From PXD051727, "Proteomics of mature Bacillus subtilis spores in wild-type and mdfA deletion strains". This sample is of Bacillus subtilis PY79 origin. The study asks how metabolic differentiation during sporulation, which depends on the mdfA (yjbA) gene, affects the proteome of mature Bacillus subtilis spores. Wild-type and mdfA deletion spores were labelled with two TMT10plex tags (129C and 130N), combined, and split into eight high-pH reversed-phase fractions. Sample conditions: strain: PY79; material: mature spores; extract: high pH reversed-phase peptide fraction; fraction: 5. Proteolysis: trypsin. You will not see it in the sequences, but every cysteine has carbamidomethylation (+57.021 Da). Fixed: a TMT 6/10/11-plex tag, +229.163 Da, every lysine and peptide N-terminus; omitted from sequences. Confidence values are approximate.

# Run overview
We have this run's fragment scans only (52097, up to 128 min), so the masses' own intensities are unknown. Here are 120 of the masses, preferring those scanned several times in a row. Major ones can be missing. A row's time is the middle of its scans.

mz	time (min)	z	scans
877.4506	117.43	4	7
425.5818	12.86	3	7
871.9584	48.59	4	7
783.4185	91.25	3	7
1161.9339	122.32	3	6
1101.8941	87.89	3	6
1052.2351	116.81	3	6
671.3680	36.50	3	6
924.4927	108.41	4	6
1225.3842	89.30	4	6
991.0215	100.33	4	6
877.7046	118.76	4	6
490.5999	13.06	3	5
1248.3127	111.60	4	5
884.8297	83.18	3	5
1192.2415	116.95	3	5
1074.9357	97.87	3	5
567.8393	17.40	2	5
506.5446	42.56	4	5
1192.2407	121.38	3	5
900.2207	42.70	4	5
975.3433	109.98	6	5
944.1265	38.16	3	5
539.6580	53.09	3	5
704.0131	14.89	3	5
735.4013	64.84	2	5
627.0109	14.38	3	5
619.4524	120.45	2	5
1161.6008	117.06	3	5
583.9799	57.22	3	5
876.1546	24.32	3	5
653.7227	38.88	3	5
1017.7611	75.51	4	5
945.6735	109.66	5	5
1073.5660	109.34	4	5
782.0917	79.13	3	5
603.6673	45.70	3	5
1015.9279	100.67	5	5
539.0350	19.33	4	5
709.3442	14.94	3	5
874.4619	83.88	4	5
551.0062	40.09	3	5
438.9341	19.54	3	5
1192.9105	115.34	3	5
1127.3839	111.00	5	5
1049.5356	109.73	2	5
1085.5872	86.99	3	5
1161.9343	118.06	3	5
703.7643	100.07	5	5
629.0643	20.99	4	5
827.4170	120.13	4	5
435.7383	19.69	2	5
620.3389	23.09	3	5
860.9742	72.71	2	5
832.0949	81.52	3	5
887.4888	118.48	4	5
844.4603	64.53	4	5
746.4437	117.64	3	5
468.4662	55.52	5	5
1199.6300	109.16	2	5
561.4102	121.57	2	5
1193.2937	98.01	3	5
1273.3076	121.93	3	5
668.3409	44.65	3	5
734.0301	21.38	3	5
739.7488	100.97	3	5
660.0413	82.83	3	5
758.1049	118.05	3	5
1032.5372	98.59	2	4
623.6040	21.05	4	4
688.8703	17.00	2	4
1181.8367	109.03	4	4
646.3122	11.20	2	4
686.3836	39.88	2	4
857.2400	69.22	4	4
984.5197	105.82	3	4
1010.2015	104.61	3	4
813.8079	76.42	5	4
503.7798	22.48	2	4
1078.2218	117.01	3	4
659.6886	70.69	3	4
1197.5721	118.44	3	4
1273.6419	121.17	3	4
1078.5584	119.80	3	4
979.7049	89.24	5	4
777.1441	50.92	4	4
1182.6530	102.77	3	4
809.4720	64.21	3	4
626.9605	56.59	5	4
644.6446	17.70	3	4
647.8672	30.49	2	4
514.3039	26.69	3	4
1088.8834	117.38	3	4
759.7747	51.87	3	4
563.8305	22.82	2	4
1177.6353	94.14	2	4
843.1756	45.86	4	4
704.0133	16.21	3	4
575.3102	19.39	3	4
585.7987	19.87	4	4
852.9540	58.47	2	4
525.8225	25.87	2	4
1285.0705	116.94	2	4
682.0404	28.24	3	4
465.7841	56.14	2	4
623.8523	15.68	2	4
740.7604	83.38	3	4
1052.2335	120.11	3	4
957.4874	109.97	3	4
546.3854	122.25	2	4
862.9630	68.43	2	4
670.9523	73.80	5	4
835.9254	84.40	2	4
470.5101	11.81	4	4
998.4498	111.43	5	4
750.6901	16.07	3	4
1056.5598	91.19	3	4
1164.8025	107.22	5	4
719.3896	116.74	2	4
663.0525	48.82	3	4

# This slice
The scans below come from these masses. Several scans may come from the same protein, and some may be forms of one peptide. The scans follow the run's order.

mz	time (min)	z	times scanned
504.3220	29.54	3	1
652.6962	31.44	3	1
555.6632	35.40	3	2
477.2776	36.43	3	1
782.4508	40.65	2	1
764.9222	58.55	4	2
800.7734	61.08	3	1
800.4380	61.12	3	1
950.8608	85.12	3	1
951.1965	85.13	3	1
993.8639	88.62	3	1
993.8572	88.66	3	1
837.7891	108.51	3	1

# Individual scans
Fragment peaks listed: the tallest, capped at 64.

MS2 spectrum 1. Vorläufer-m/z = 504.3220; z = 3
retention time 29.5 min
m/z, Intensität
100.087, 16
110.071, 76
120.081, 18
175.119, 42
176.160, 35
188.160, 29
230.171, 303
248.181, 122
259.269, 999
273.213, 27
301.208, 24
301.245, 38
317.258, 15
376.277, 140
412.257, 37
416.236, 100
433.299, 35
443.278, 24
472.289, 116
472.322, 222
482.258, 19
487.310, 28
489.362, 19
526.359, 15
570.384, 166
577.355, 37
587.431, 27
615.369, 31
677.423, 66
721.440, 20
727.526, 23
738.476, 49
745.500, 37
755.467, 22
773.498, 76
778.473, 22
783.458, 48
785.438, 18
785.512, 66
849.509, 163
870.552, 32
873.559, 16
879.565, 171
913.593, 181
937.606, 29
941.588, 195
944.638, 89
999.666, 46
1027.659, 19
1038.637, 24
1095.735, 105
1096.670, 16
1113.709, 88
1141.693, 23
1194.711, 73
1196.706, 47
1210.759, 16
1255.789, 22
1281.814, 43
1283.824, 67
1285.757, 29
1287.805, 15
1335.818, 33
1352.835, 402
Annotation:
m/z 230.171: whole tag
m/z 273.213: a(1)
m/z 301.208: b(1)
m/z 376.277: y(1)
m/z 416.236: b(2)
m/z 526.359: int. KPA
m/z 570.384: y(3)
m/z 738.476: y(5)
m/z 745.500: a(3)
m/z 773.498: b(3)
m/z 870.552: b(4)
m/z 913.593: a(5)
m/z 941.588: b(5)
m/z 1038.637: b(6)
m/z 1095.735: y(6)
m/z 1210.759: y(7)
Peptide call: ADKPAPPK
Match probability: 0.99
Source protein: Spore coat protein O (cotO, O31622)

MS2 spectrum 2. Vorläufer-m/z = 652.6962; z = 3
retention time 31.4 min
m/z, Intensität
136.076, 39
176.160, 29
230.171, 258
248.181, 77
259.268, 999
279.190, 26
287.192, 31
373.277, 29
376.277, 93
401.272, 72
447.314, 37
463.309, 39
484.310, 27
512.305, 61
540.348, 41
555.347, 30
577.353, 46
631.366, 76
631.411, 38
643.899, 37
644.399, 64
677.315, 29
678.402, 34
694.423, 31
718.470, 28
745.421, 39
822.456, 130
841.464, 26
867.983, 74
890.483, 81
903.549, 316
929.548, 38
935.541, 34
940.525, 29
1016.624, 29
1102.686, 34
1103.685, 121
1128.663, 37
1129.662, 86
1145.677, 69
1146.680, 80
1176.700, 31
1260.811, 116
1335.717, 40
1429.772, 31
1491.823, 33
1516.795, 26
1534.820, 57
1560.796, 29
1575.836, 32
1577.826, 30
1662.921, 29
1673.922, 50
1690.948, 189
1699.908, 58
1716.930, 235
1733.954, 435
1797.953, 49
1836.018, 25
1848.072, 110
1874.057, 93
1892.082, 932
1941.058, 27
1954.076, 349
Annotation: nothing assigned
Peptide call: unidentified

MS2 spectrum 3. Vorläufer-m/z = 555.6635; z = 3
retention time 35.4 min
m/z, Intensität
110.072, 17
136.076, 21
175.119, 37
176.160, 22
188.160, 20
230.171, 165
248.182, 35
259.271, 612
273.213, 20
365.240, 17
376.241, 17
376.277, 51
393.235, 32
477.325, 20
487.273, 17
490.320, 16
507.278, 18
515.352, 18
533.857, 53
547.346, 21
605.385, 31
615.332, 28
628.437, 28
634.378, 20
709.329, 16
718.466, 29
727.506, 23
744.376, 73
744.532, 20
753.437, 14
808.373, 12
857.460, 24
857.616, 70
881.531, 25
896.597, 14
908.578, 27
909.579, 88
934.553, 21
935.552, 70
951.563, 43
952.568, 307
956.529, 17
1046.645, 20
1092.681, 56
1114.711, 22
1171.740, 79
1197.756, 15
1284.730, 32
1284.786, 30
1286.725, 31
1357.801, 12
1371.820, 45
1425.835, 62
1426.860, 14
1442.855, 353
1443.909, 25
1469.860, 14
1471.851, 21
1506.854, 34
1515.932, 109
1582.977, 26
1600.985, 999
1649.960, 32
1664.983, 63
Annotation:
m/z 175.119: y(1)
m/z 230.171: whole tag
m/z 376.241: a(2)
m/z 487.273: b(3)-CH4SO
m/z 515.352: y(2)-NH3
m/z 615.332: b(4)-CH4SO
m/z 628.437: y(3)-NH3
m/z 727.506: y(4)-NH3
m/z 744.376: b(5)-CH4SO
m/z 744.532: y(4)
m/z 808.373: b(5)
m/z 857.460: b(6)-CH4SO
m/z 857.616: y(5)
m/z 956.529: b(7)-CH4SO
m/z 1114.711: y(7)
m/z 1197.756: y(8)-CH4SO
m/z 1284.786: y(9)-CH4SO
m/z 1664.983: precursor
Peptide call: SSM[Oxidation]QEIVIKR
Match probability: 0.90
Source protein: Spore coat protein O (cotO, O31622)

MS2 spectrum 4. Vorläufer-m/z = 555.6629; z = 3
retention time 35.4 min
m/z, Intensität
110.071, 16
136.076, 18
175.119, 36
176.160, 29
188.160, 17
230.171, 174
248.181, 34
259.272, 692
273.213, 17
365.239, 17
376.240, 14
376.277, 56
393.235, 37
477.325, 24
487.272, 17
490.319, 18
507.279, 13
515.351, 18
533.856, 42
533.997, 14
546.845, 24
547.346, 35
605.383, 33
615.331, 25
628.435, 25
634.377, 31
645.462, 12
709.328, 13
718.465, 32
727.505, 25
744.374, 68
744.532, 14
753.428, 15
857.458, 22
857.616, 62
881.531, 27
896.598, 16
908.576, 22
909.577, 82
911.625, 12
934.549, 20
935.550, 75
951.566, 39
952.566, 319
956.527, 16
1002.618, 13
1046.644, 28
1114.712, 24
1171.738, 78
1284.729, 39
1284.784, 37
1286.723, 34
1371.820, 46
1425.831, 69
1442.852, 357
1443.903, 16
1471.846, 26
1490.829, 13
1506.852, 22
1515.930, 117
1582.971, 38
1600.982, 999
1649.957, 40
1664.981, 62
Same precursor as scan 3 and at about the same time. The peaks in common include that scan's y(1), y(4), y(5) and y(7).
Annotation:
m/z 175.119: y(1)
m/z 230.171: whole tag
m/z 376.240: a(2)
m/z 487.272: b(3)-CH4SO
m/z 515.351: y(2)-NH3
m/z 615.331: b(4)-CH4SO
m/z 628.435: y(3)-NH3
m/z 645.462: y(3)
m/z 727.505: y(4)-NH3
m/z 744.374: b(5)-CH4SO
m/z 744.532: y(4)
m/z 857.458: b(6)-CH4SO
m/z 857.616: y(5)
m/z 956.527: b(7)-CH4SO
m/z 1114.712: y(7)
m/z 1284.784: y(9)-CH4SO
m/z 1664.981: precursor
Peptide call: SSM[Oxidation]QEIVIKR
Match probability: 0.90
Source protein: Spore coat protein O (cotO, O31622)

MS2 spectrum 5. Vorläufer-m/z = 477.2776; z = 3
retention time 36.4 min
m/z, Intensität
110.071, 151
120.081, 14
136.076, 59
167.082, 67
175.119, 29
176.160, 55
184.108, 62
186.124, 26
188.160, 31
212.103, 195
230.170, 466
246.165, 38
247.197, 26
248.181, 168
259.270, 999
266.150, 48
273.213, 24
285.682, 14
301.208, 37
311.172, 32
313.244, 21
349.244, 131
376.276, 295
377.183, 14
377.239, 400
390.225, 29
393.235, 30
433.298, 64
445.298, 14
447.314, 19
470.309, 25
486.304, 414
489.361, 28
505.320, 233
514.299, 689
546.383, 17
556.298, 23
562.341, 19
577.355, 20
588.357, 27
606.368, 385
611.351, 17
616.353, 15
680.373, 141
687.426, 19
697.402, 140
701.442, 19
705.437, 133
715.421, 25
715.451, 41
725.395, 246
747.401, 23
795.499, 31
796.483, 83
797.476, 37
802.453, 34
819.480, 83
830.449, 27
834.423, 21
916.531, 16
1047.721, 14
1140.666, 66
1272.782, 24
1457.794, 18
Annotation:
m/z 110.071: imm. H
m/z 120.081: imm. F
m/z 184.108: int. PN-CO
m/z 212.103: int. PN
m/z 230.170: whole tag
m/z 311.172: int. PNV
m/z 349.244: a(1)
m/z 376.276: y(1)
m/z 377.239: b(1)
m/z 486.304: a(2)
m/z 505.320: y(2)
m/z 514.299: b(2)
m/z 588.357: y(3)-H2O
m/z 606.368: y(3)
m/z 611.351: b(3)
m/z 687.426: y(4)-H2O
m/z 697.402: a(4)
m/z 705.437: y(4)
m/z 725.395: b(4)
m/z 802.453: y(5)-NH3
m/z 819.480: y(5)
m/z 916.531: y(6)
Peptide call: FHPNVTEK
Match probability: 0.99
Source protein: Cryptic catabolic NAD-specific glutamate dehydrogenase GudB (gudB, P50735)

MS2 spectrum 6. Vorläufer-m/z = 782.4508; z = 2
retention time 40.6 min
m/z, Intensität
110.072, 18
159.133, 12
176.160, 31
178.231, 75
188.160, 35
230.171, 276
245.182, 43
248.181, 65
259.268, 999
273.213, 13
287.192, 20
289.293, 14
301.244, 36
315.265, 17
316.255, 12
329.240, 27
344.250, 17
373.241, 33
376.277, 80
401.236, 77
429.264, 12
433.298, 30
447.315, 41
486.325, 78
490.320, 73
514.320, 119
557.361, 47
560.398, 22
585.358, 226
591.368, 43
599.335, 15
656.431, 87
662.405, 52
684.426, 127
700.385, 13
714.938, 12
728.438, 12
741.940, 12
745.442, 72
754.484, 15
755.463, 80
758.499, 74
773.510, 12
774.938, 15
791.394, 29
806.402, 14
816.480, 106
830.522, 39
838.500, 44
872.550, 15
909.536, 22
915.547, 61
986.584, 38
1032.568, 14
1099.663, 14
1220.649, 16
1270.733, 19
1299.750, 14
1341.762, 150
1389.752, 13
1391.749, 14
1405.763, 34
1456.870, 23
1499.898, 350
Annotation:
m/z 230.171: whole tag
m/z 287.192: b(1)
m/z 373.241: a(2)
m/z 376.277: y(1)
m/z 401.236: b(2)
m/z 433.298: y(2)
m/z 486.325: a(3)
m/z 490.320: y(3)
m/z 514.320: b(3)
m/z 557.361: a(4)
m/z 585.358: b(4)
m/z 591.368: y(4)
m/z 656.431: a(5)
m/z 662.405: y(5)
m/z 684.426: b(5)
m/z 745.442: y(6)-CH4SO
m/z 755.463: b(6)
m/z 816.480: y(7)-CH4SO
m/z 838.500: b(7)-CH4SO
m/z 909.536: b(8)-CH4SO
m/z 915.547: y(8)-CH4SO
m/z 986.584: y(9)-CH4SO
m/z 1032.568: y(9)-H2O
m/z 1099.663: y(10)-CH4SO
Peptide call: GNLAVAM[Oxidation]ATGGK
Match probability: 0.99
Source protein: UPF0719 transmembrane protein YshE (yshE, P94546)

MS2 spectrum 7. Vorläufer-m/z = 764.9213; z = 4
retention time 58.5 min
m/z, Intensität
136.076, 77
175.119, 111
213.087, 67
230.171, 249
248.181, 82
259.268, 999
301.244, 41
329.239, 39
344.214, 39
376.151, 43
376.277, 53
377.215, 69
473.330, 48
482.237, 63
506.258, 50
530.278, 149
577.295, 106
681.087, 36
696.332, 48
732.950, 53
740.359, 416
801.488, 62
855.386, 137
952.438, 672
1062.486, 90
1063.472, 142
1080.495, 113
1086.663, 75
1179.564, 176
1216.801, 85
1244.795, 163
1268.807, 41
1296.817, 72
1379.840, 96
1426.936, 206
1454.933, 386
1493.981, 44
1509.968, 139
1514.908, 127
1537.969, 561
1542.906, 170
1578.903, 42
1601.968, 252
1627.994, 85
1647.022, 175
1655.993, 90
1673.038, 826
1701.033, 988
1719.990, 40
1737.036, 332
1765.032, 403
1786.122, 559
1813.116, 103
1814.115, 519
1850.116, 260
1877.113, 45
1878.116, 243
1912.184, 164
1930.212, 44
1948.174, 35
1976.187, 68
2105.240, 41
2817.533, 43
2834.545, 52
Annotation:
m/z 136.076: imm. Y
m/z 175.119: y(1)
m/z 230.171: whole tag
m/z 344.214: b(1)
m/z 376.151: int. PDY
m/z 377.215: y(3)
m/z 506.258: y(4)
m/z 530.278: b(3)
m/z 577.295: y(5)
m/z 740.359: y(6)
m/z 801.488: b(8) 2+
m/z 855.386: y(7)
m/z 952.438: y(8)
m/z 1062.486: y(9)-H2O
m/z 1063.472: y(9)-NH3
m/z 1080.495: y(9)
m/z 1179.564: y(10)
m/z 1216.801: a(5)
m/z 1244.795: b(5)
m/z 1426.936: a(7)
m/z 1454.933: b(7)
m/z 1537.969: b(8)-CH4SO
m/z 1601.968: b(8)
m/z 1701.033: b(9)-CH4SO
m/z 1737.036: a(9)
m/z 1765.032: b(9)
m/z 1814.115: b(10)-CH4SO
m/z 1850.116: a(10)
m/z 1878.116: b(10)
m/z 2105.240: b(12)
Peptide call: NADKKPLM[Oxidation]YIVQPDYAETTR
Match probability: 0.99
Source protein: Spore coat protein O (cotO, O31622)

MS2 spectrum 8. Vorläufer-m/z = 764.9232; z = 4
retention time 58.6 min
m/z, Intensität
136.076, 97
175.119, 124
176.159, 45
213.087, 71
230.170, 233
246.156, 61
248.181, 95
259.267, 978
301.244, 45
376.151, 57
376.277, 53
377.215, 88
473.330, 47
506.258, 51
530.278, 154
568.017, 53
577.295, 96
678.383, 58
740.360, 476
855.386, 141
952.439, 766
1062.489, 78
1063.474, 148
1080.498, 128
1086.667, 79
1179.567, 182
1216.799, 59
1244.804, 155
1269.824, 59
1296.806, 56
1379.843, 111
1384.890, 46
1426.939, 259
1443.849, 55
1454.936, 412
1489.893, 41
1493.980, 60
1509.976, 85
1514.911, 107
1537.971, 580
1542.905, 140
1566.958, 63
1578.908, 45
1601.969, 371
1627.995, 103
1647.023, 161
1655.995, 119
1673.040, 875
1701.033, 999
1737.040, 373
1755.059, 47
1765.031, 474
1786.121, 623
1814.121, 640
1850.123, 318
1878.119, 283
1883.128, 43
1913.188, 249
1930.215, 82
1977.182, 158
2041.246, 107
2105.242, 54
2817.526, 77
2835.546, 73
Same precursor as scan 7 and at about the same time. Shared peaks include that scan's y(3), y(4), y(5), y(6), y(7), y(8), y(9) and y(10).
Annotation:
m/z 136.076: imm. Y
m/z 175.119: y(1)
m/z 230.170: whole tag
m/z 376.151: int. PDY
m/z 377.215: y(3)
m/z 506.258: y(4)
m/z 530.278: b(3)
m/z 577.295: y(5)
m/z 740.360: y(6)
m/z 855.386: y(7)
m/z 952.439: y(8)
m/z 1062.489: y(9)-H2O
m/z 1063.474: y(9)-NH3
m/z 1080.498: y(9)
m/z 1179.567: y(10)
m/z 1216.799: a(5)
m/z 1244.804: b(5)
m/z 1426.939: a(7)
m/z 1454.936: b(7)
m/z 1537.971: b(8)-CH4SO
m/z 1601.969: b(8)
m/z 1701.033: b(9)-CH4SO
m/z 1737.040: a(9)
m/z 1765.031: b(9)
m/z 1814.121: b(10)-CH4SO
m/z 1850.123: a(10)
m/z 1878.119: b(10)
m/z 1913.188: b(11)-CH4SO
m/z 1977.182: b(11)
m/z 2041.246: b(12)-CH4SO
m/z 2105.242: b(12)
Peptide call: NADKKPLM[Oxidation]YIVQPDYAETTR
Match probability: 0.99
Source protein: Spore coat protein O (cotO, O31622)

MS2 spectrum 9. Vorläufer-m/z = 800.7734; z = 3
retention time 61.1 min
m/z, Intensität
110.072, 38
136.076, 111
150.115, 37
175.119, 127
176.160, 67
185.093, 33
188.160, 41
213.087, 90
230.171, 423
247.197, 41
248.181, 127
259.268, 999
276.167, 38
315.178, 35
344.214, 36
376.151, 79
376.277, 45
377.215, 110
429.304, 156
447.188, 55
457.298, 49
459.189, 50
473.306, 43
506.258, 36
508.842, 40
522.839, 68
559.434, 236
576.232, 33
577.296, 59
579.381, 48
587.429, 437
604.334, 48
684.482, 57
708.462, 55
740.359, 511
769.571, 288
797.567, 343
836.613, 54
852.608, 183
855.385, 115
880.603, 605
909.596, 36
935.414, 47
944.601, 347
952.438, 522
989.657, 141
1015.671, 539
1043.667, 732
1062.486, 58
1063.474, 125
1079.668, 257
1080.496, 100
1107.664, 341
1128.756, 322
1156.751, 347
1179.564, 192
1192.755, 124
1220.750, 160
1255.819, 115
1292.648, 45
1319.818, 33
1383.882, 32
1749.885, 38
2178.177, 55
Annotation:
m/z 136.076: imm. Y
m/z 175.119: y(1)
m/z 185.093: int. PD-CO
m/z 213.087: int. PD
m/z 230.171: whole tag
m/z 276.167: y(2)
m/z 376.151: int. PDY
m/z 377.215: y(3)
m/z 447.188: int. PDYA
m/z 506.258: y(4)
m/z 559.434: a(1)
m/z 576.232: int. PDYAE
m/z 577.296: y(5)
m/z 587.429: b(1)
m/z 684.482: b(2)
m/z 740.359: y(6)
m/z 769.571: a(3)
m/z 797.567: b(3)
m/z 855.385: y(7)
m/z 880.603: b(4)-CH4SO
m/z 935.414: y(8)-NH3
m/z 944.601: b(4)
m/z 952.438: y(8)
m/z 1043.667: b(5)-CH4SO
m/z 1062.486: y(9)-H2O
m/z 1063.474: y(9)-NH3
m/z 1079.668: a(5)
m/z 1080.496: y(9)
m/z 1107.664: b(5)
m/z 1156.751: b(6)-CH4SO
m/z 1179.564: y(10)
m/z 1192.755: a(6)
m/z 1220.750: b(6)
m/z 1255.819: b(7)-CH4SO
m/z 1292.648: y(11)
m/z 1319.818: b(7)
m/z 1383.882: b(8)-CH4SO
Peptide call: KPLM[Oxidation]YIVQPDYAETTR with an M+1 precursor
Match probability: 0.99
Source protein: Spore coat protein O (cotO, O31622)

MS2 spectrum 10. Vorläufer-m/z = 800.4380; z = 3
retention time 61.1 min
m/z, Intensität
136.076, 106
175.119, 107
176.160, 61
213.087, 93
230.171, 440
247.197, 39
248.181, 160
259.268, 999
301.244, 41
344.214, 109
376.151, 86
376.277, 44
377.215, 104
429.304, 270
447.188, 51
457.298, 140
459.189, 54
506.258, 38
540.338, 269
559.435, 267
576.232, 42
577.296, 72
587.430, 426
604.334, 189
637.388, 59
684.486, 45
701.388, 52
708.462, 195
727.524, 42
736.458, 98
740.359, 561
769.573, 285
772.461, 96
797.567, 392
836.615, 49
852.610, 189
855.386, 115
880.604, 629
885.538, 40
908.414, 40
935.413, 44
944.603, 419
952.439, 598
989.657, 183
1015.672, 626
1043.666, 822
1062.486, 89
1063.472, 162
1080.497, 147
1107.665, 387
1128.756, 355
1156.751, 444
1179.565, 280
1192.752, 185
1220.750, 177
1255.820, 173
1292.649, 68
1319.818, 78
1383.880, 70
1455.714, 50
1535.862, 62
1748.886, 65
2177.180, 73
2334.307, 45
Relative to scan 7, the neutral mass is about 657.36 Da lighter. The peaks in common include that scan's y(3), y(4), y(5), y(6), y(7), y(8), y(9) and y(10). Moved by the same mass: scan 7's b(5) to 587.430 (b(1) here), b(7) to 797.567 (b(3) here), b(8) to 944.603 (b(4) here), b(9) to 1107.665 (b(5) here), b(10) to 1220.750 (b(6) here).
Annotation:
m/z 136.076: imm. Y
m/z 175.119: y(1)
m/z 230.171: whole tag
m/z 376.151: int. PDY
m/z 377.215: y(3)
m/z 447.188: int. PDYA
m/z 506.258: y(4)
m/z 559.435: a(1)
m/z 576.232: int. PDYAE
m/z 577.296: y(5)
m/z 587.430: b(1)
m/z 684.486: b(2)
m/z 740.359: y(6)
m/z 769.573: a(3)
m/z 797.567: b(3)
m/z 855.386: y(7)
m/z 880.604: b(4)-CH4SO
m/z 935.413: y(8)-NH3
m/z 944.603: b(4)
m/z 952.439: y(8)
m/z 1043.666: b(5)-CH4SO
m/z 1062.486: y(9)-H2O
m/z 1063.472: y(9)-NH3
m/z 1080.497: y(9)
m/z 1107.665: b(5)
m/z 1156.751: b(6)-CH4SO
m/z 1179.565: y(10)
m/z 1192.752: a(6)
m/z 1220.750: b(6)
m/z 1255.820: b(7)-CH4SO
m/z 1292.649: y(11)
m/z 1319.818: b(7)
m/z 1383.880: b(8)-CH4SO
m/z 1455.714: y(12)
m/z 1748.886: y(15)-CH4SO
Peptide call: KPLM[Oxidation]YIVQPDYAETTR
Match probability: 0.99
Source protein: Spore coat protein O (cotO, O31622)

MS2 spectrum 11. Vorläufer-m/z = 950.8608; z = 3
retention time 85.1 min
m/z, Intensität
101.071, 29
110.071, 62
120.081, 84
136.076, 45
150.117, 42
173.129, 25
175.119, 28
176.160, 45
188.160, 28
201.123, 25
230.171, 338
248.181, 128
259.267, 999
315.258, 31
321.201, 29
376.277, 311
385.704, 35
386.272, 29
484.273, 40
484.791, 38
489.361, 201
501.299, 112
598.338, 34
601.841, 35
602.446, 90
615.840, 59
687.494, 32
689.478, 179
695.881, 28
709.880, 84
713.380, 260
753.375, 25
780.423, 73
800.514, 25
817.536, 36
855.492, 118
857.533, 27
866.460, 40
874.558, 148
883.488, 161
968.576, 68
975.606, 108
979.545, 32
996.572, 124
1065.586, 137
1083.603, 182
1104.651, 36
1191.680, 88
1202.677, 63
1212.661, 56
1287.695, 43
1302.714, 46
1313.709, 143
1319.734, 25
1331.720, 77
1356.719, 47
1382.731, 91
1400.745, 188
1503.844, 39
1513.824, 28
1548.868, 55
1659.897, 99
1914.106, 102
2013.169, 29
Annotation:
m/z 101.071: imm. Q
m/z 120.081: imm. F
m/z 173.129: int. IS-CO
m/z 201.123: int. IS
m/z 230.171: whole tag
m/z 376.277: y(1)
m/z 385.704: b(5) 2+
m/z 386.272: b(1)
m/z 484.273: b(2)-NH3
m/z 489.361: y(2)
m/z 501.299: b(2)
m/z 602.446: y(3)
m/z 615.840: b(9) 2+
m/z 689.478: y(4)
m/z 709.880: b(11) 2+
m/z 713.380: b(4)
m/z 753.375: b(5)-NH3
m/z 800.514: y(5)-NH3
m/z 817.536: y(5)
m/z 855.492: a(6)
m/z 857.533: y(6)-NH3
m/z 866.460: b(6)-NH3
m/z 874.558: y(6)
m/z 883.488: b(6)
m/z 968.576: a(7)
m/z 975.606: y(7)
m/z 979.545: b(7)-NH3
m/z 996.572: b(7)
m/z 1065.586: b(8)-H2O
m/z 1083.603: b(8)
m/z 1104.651: y(8)
m/z 1191.680: y(9)
m/z 1212.661: b(9)-H2O
m/z 1302.714: y(10)-NH3
m/z 1313.709: b(10)-H2O
m/z 1319.734: y(10)
m/z 1331.720: b(10)
m/z 1400.745: b(11)-H2O
m/z 1513.824: b(12)-H2O
m/z 1659.897: b(13)
Peptide call: RDPDGLISFTSLQSETGQSLLK
Match probability: 0.99
Source protein: Uncharacterized protein YuxK (yuxK, P40761)

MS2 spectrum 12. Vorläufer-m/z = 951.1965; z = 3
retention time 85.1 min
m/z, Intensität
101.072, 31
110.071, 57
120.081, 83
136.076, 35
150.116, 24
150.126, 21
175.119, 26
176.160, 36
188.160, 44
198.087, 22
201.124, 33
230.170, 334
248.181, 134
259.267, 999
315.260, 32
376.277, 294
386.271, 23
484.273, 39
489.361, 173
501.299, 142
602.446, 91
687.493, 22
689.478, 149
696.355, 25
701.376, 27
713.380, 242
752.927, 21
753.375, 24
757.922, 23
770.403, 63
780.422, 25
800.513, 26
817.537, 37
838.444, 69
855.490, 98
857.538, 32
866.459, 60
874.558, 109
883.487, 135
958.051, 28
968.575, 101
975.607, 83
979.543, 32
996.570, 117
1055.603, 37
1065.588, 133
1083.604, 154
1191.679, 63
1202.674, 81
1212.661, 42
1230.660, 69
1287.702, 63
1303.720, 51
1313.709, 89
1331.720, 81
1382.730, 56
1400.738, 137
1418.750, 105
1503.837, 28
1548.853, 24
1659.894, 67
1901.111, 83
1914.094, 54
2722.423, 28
Annotation:
m/z 101.072: imm. Q
m/z 120.081: imm. F
m/z 201.124: int. IS
m/z 230.170: whole tag
m/z 376.277: y(1)
m/z 386.271: b(1)
m/z 484.273: b(2)-NH3
m/z 489.361: y(2)
m/z 501.299: b(2)
m/z 602.446: y(3)
m/z 689.478: y(4)
m/z 696.355: b(4)-NH3
m/z 713.380: b(4)
m/z 753.375: b(5)-NH3
m/z 770.403: b(5)
m/z 800.513: y(5)-NH3
m/z 817.537: y(5)
m/z 855.490: a(6)
m/z 857.538: y(6)-NH3
m/z 866.459: b(6)-NH3
m/z 874.558: y(6)
m/z 883.487: b(6)
m/z 968.575: a(7)
m/z 975.607: y(7)
m/z 979.543: b(7)-NH3
m/z 996.570: b(7)
m/z 1055.603: a(8)
m/z 1065.588: b(8)-H2O
m/z 1083.604: b(8)
m/z 1191.679: y(9)
m/z 1202.674: a(9)
m/z 1212.661: b(9)-H2O
m/z 1230.660: b(9)
m/z 1303.720: a(10)
m/z 1313.709: b(10)-H2O
m/z 1331.720: b(10)
m/z 1400.738: b(11)-H2O
m/z 1418.750: b(11)
m/z 1659.894: b(13)
Peptide call: RDPDGLISFTSLQSETGQSLLK with an M+1 precursor
Match probability: 0.99
Source protein: Uncharacterized protein YuxK (yuxK, P40761)

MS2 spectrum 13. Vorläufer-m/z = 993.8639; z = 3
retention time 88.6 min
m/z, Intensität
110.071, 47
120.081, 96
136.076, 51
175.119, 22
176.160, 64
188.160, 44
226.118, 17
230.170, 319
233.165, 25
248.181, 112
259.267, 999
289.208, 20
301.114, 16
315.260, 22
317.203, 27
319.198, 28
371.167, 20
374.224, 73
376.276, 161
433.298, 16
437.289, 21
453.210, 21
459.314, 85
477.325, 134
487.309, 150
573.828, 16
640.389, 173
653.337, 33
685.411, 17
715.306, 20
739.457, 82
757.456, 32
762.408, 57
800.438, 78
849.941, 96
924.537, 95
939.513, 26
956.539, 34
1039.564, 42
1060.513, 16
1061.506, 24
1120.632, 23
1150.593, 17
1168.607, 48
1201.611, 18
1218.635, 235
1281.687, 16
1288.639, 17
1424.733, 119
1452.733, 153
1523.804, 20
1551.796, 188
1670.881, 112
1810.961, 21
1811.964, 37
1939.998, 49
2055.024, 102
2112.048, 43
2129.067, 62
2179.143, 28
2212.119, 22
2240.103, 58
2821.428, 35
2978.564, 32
Annotation:
m/z 120.081: imm. F
m/z 136.076: imm. Y
m/z 230.170: whole tag
m/z 289.208: a(1)
m/z 301.114: int. DGQ
m/z 317.203: b(1)
m/z 374.224: b(2)
m/z 376.276: y(1)
m/z 459.314: a(3)
m/z 477.325: y(2)
m/z 487.309: b(3)
m/z 640.389: y(3)
m/z 653.337: b(10) 2+
m/z 685.411: b(5)
m/z 739.457: y(4)
m/z 800.438: b(6)
m/z 849.941: b(13) 2+
m/z 924.537: y(6)
m/z 939.513: b(7)-NH3
m/z 956.539: b(7)
m/z 1039.564: y(7)
m/z 1150.593: y(8)-H2O
m/z 1168.607: y(8)
m/z 1201.611: b(9)-NH3
m/z 1218.635: b(9)
m/z 1281.687: y(9)
m/z 1288.639: b(10)-NH3
m/z 1424.733: a(11)
m/z 1452.733: b(11)
m/z 1523.804: a(12)
m/z 1551.796: b(12)
m/z 1811.964: b(14)
Peptide call: SGLPTDRFDSFVFIEDGQVYTK
Match probability: 0.90
Source protein: Uncharacterized protein YuxK (yuxK, P40761)

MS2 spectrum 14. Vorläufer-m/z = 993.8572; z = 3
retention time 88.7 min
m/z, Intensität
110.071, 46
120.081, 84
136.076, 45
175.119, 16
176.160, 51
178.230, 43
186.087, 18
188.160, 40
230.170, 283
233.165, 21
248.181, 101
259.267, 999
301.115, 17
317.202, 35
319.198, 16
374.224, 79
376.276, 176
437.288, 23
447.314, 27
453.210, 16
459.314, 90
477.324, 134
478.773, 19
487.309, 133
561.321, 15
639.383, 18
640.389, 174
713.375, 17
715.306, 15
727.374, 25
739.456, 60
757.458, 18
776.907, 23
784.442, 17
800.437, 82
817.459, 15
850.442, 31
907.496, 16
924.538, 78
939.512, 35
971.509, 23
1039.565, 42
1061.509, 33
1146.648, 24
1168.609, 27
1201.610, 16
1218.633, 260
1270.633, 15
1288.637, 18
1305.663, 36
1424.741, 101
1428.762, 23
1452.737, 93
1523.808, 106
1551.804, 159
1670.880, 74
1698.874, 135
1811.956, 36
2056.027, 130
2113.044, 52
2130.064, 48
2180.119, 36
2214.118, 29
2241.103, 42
The same precursor as scan 13 and at about the same time. Recurring here: that scan's b(14), y(1), y(2), y(3), y(4), y(6), y(7) and y(8).
Annotation:
m/z 120.081: imm. F
m/z 136.076: imm. Y
m/z 186.087: int. GQ
m/z 230.170: whole tag
m/z 301.115: int. DGQ
m/z 317.202: b(1)
m/z 374.224: b(2)
m/z 376.276: y(1)
m/z 459.314: a(3)
m/z 477.324: y(2)
m/z 478.773: b(7) 2+
m/z 487.309: b(3)
m/z 640.389: y(3)
m/z 739.456: y(4)
m/z 800.437: b(6)
m/z 924.538: y(6)
m/z 939.512: b(7)-NH3
m/z 1039.565: y(7)
m/z 1168.609: y(8)
m/z 1201.610: b(9)-NH3
m/z 1218.633: b(9)
m/z 1288.637: b(10)-NH3
m/z 1305.663: b(10)
m/z 1424.741: a(11)
m/z 1428.762: y(10)
m/z 1452.737: b(11)
m/z 1523.808: a(12)
m/z 1551.804: b(12)
m/z 1670.880: a(13)
m/z 1698.874: b(13)
m/z 1811.956: b(14)
m/z 2056.027: b(16)
m/z 2113.044: b(17)
m/z 2180.119: y(16)
m/z 2241.103: b(18)
Peptide call: SGLPTDRFDSFVFIEDGQVYTK
Match probability: 0.99
Source protein: Uncharacterized protein YuxK (yuxK, P40761)

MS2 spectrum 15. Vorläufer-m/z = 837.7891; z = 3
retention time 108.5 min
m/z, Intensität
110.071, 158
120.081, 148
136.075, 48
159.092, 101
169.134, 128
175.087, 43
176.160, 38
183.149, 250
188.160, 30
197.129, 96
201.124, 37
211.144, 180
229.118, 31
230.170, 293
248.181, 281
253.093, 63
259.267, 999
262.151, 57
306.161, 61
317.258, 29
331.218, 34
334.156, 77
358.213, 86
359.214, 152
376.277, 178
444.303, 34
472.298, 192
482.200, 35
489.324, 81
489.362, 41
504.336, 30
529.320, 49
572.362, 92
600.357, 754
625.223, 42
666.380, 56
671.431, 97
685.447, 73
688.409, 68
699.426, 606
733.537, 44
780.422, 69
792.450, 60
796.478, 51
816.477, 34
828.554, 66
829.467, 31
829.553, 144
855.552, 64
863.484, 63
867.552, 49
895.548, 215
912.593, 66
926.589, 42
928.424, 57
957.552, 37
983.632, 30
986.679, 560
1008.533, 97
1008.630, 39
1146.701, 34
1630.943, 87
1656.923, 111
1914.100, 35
Annotation: nothing assigned
Peptide call: none found

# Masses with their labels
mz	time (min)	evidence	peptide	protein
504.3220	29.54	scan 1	ADKPAPPK	cotO
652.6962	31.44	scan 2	unknown	-
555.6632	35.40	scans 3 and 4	SSM[Oxidation]QEIVIKR	cotO
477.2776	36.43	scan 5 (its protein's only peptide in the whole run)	FHPNVTEK	gudB (rests on one peptide)
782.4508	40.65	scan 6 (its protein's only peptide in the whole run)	GNLAVAM[Oxidation]ATGGK	yshE (rests on one peptide)
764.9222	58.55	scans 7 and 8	NADKKPLM[Oxidation]YIVQPDYAETTR	cotO
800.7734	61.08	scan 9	KPLM[Oxidation]YIVQPDYAETTR with an M+1 precursor	cotO
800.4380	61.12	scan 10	KPLM[Oxidation]YIVQPDYAETTR	cotO
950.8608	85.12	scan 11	RDPDGLISFTSLQSETGQSLLK	yuxK
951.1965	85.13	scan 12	RDPDGLISFTSLQSETGQSLLK with an M+1 precursor	yuxK
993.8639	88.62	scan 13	SGLPTDRFDSFVFIEDGQVYTK	yuxK
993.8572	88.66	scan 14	SGLPTDRFDSFVFIEDGQVYTK	yuxK
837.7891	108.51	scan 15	unknown	-

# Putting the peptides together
- Scans 1, 3, 4, 7, 8, 9 and 10: 4 peptides of Spore coat protein O (cotO, O31622). These scans cover residues 9-38 and 40-47 of its 227 residues.
- Scans 11, 12, 13 and 14: 2 peptides of Uncharacterized protein YuxK (yuxK, P40761). These scans cover residues 30-51 and 53-74 of its 137 residues.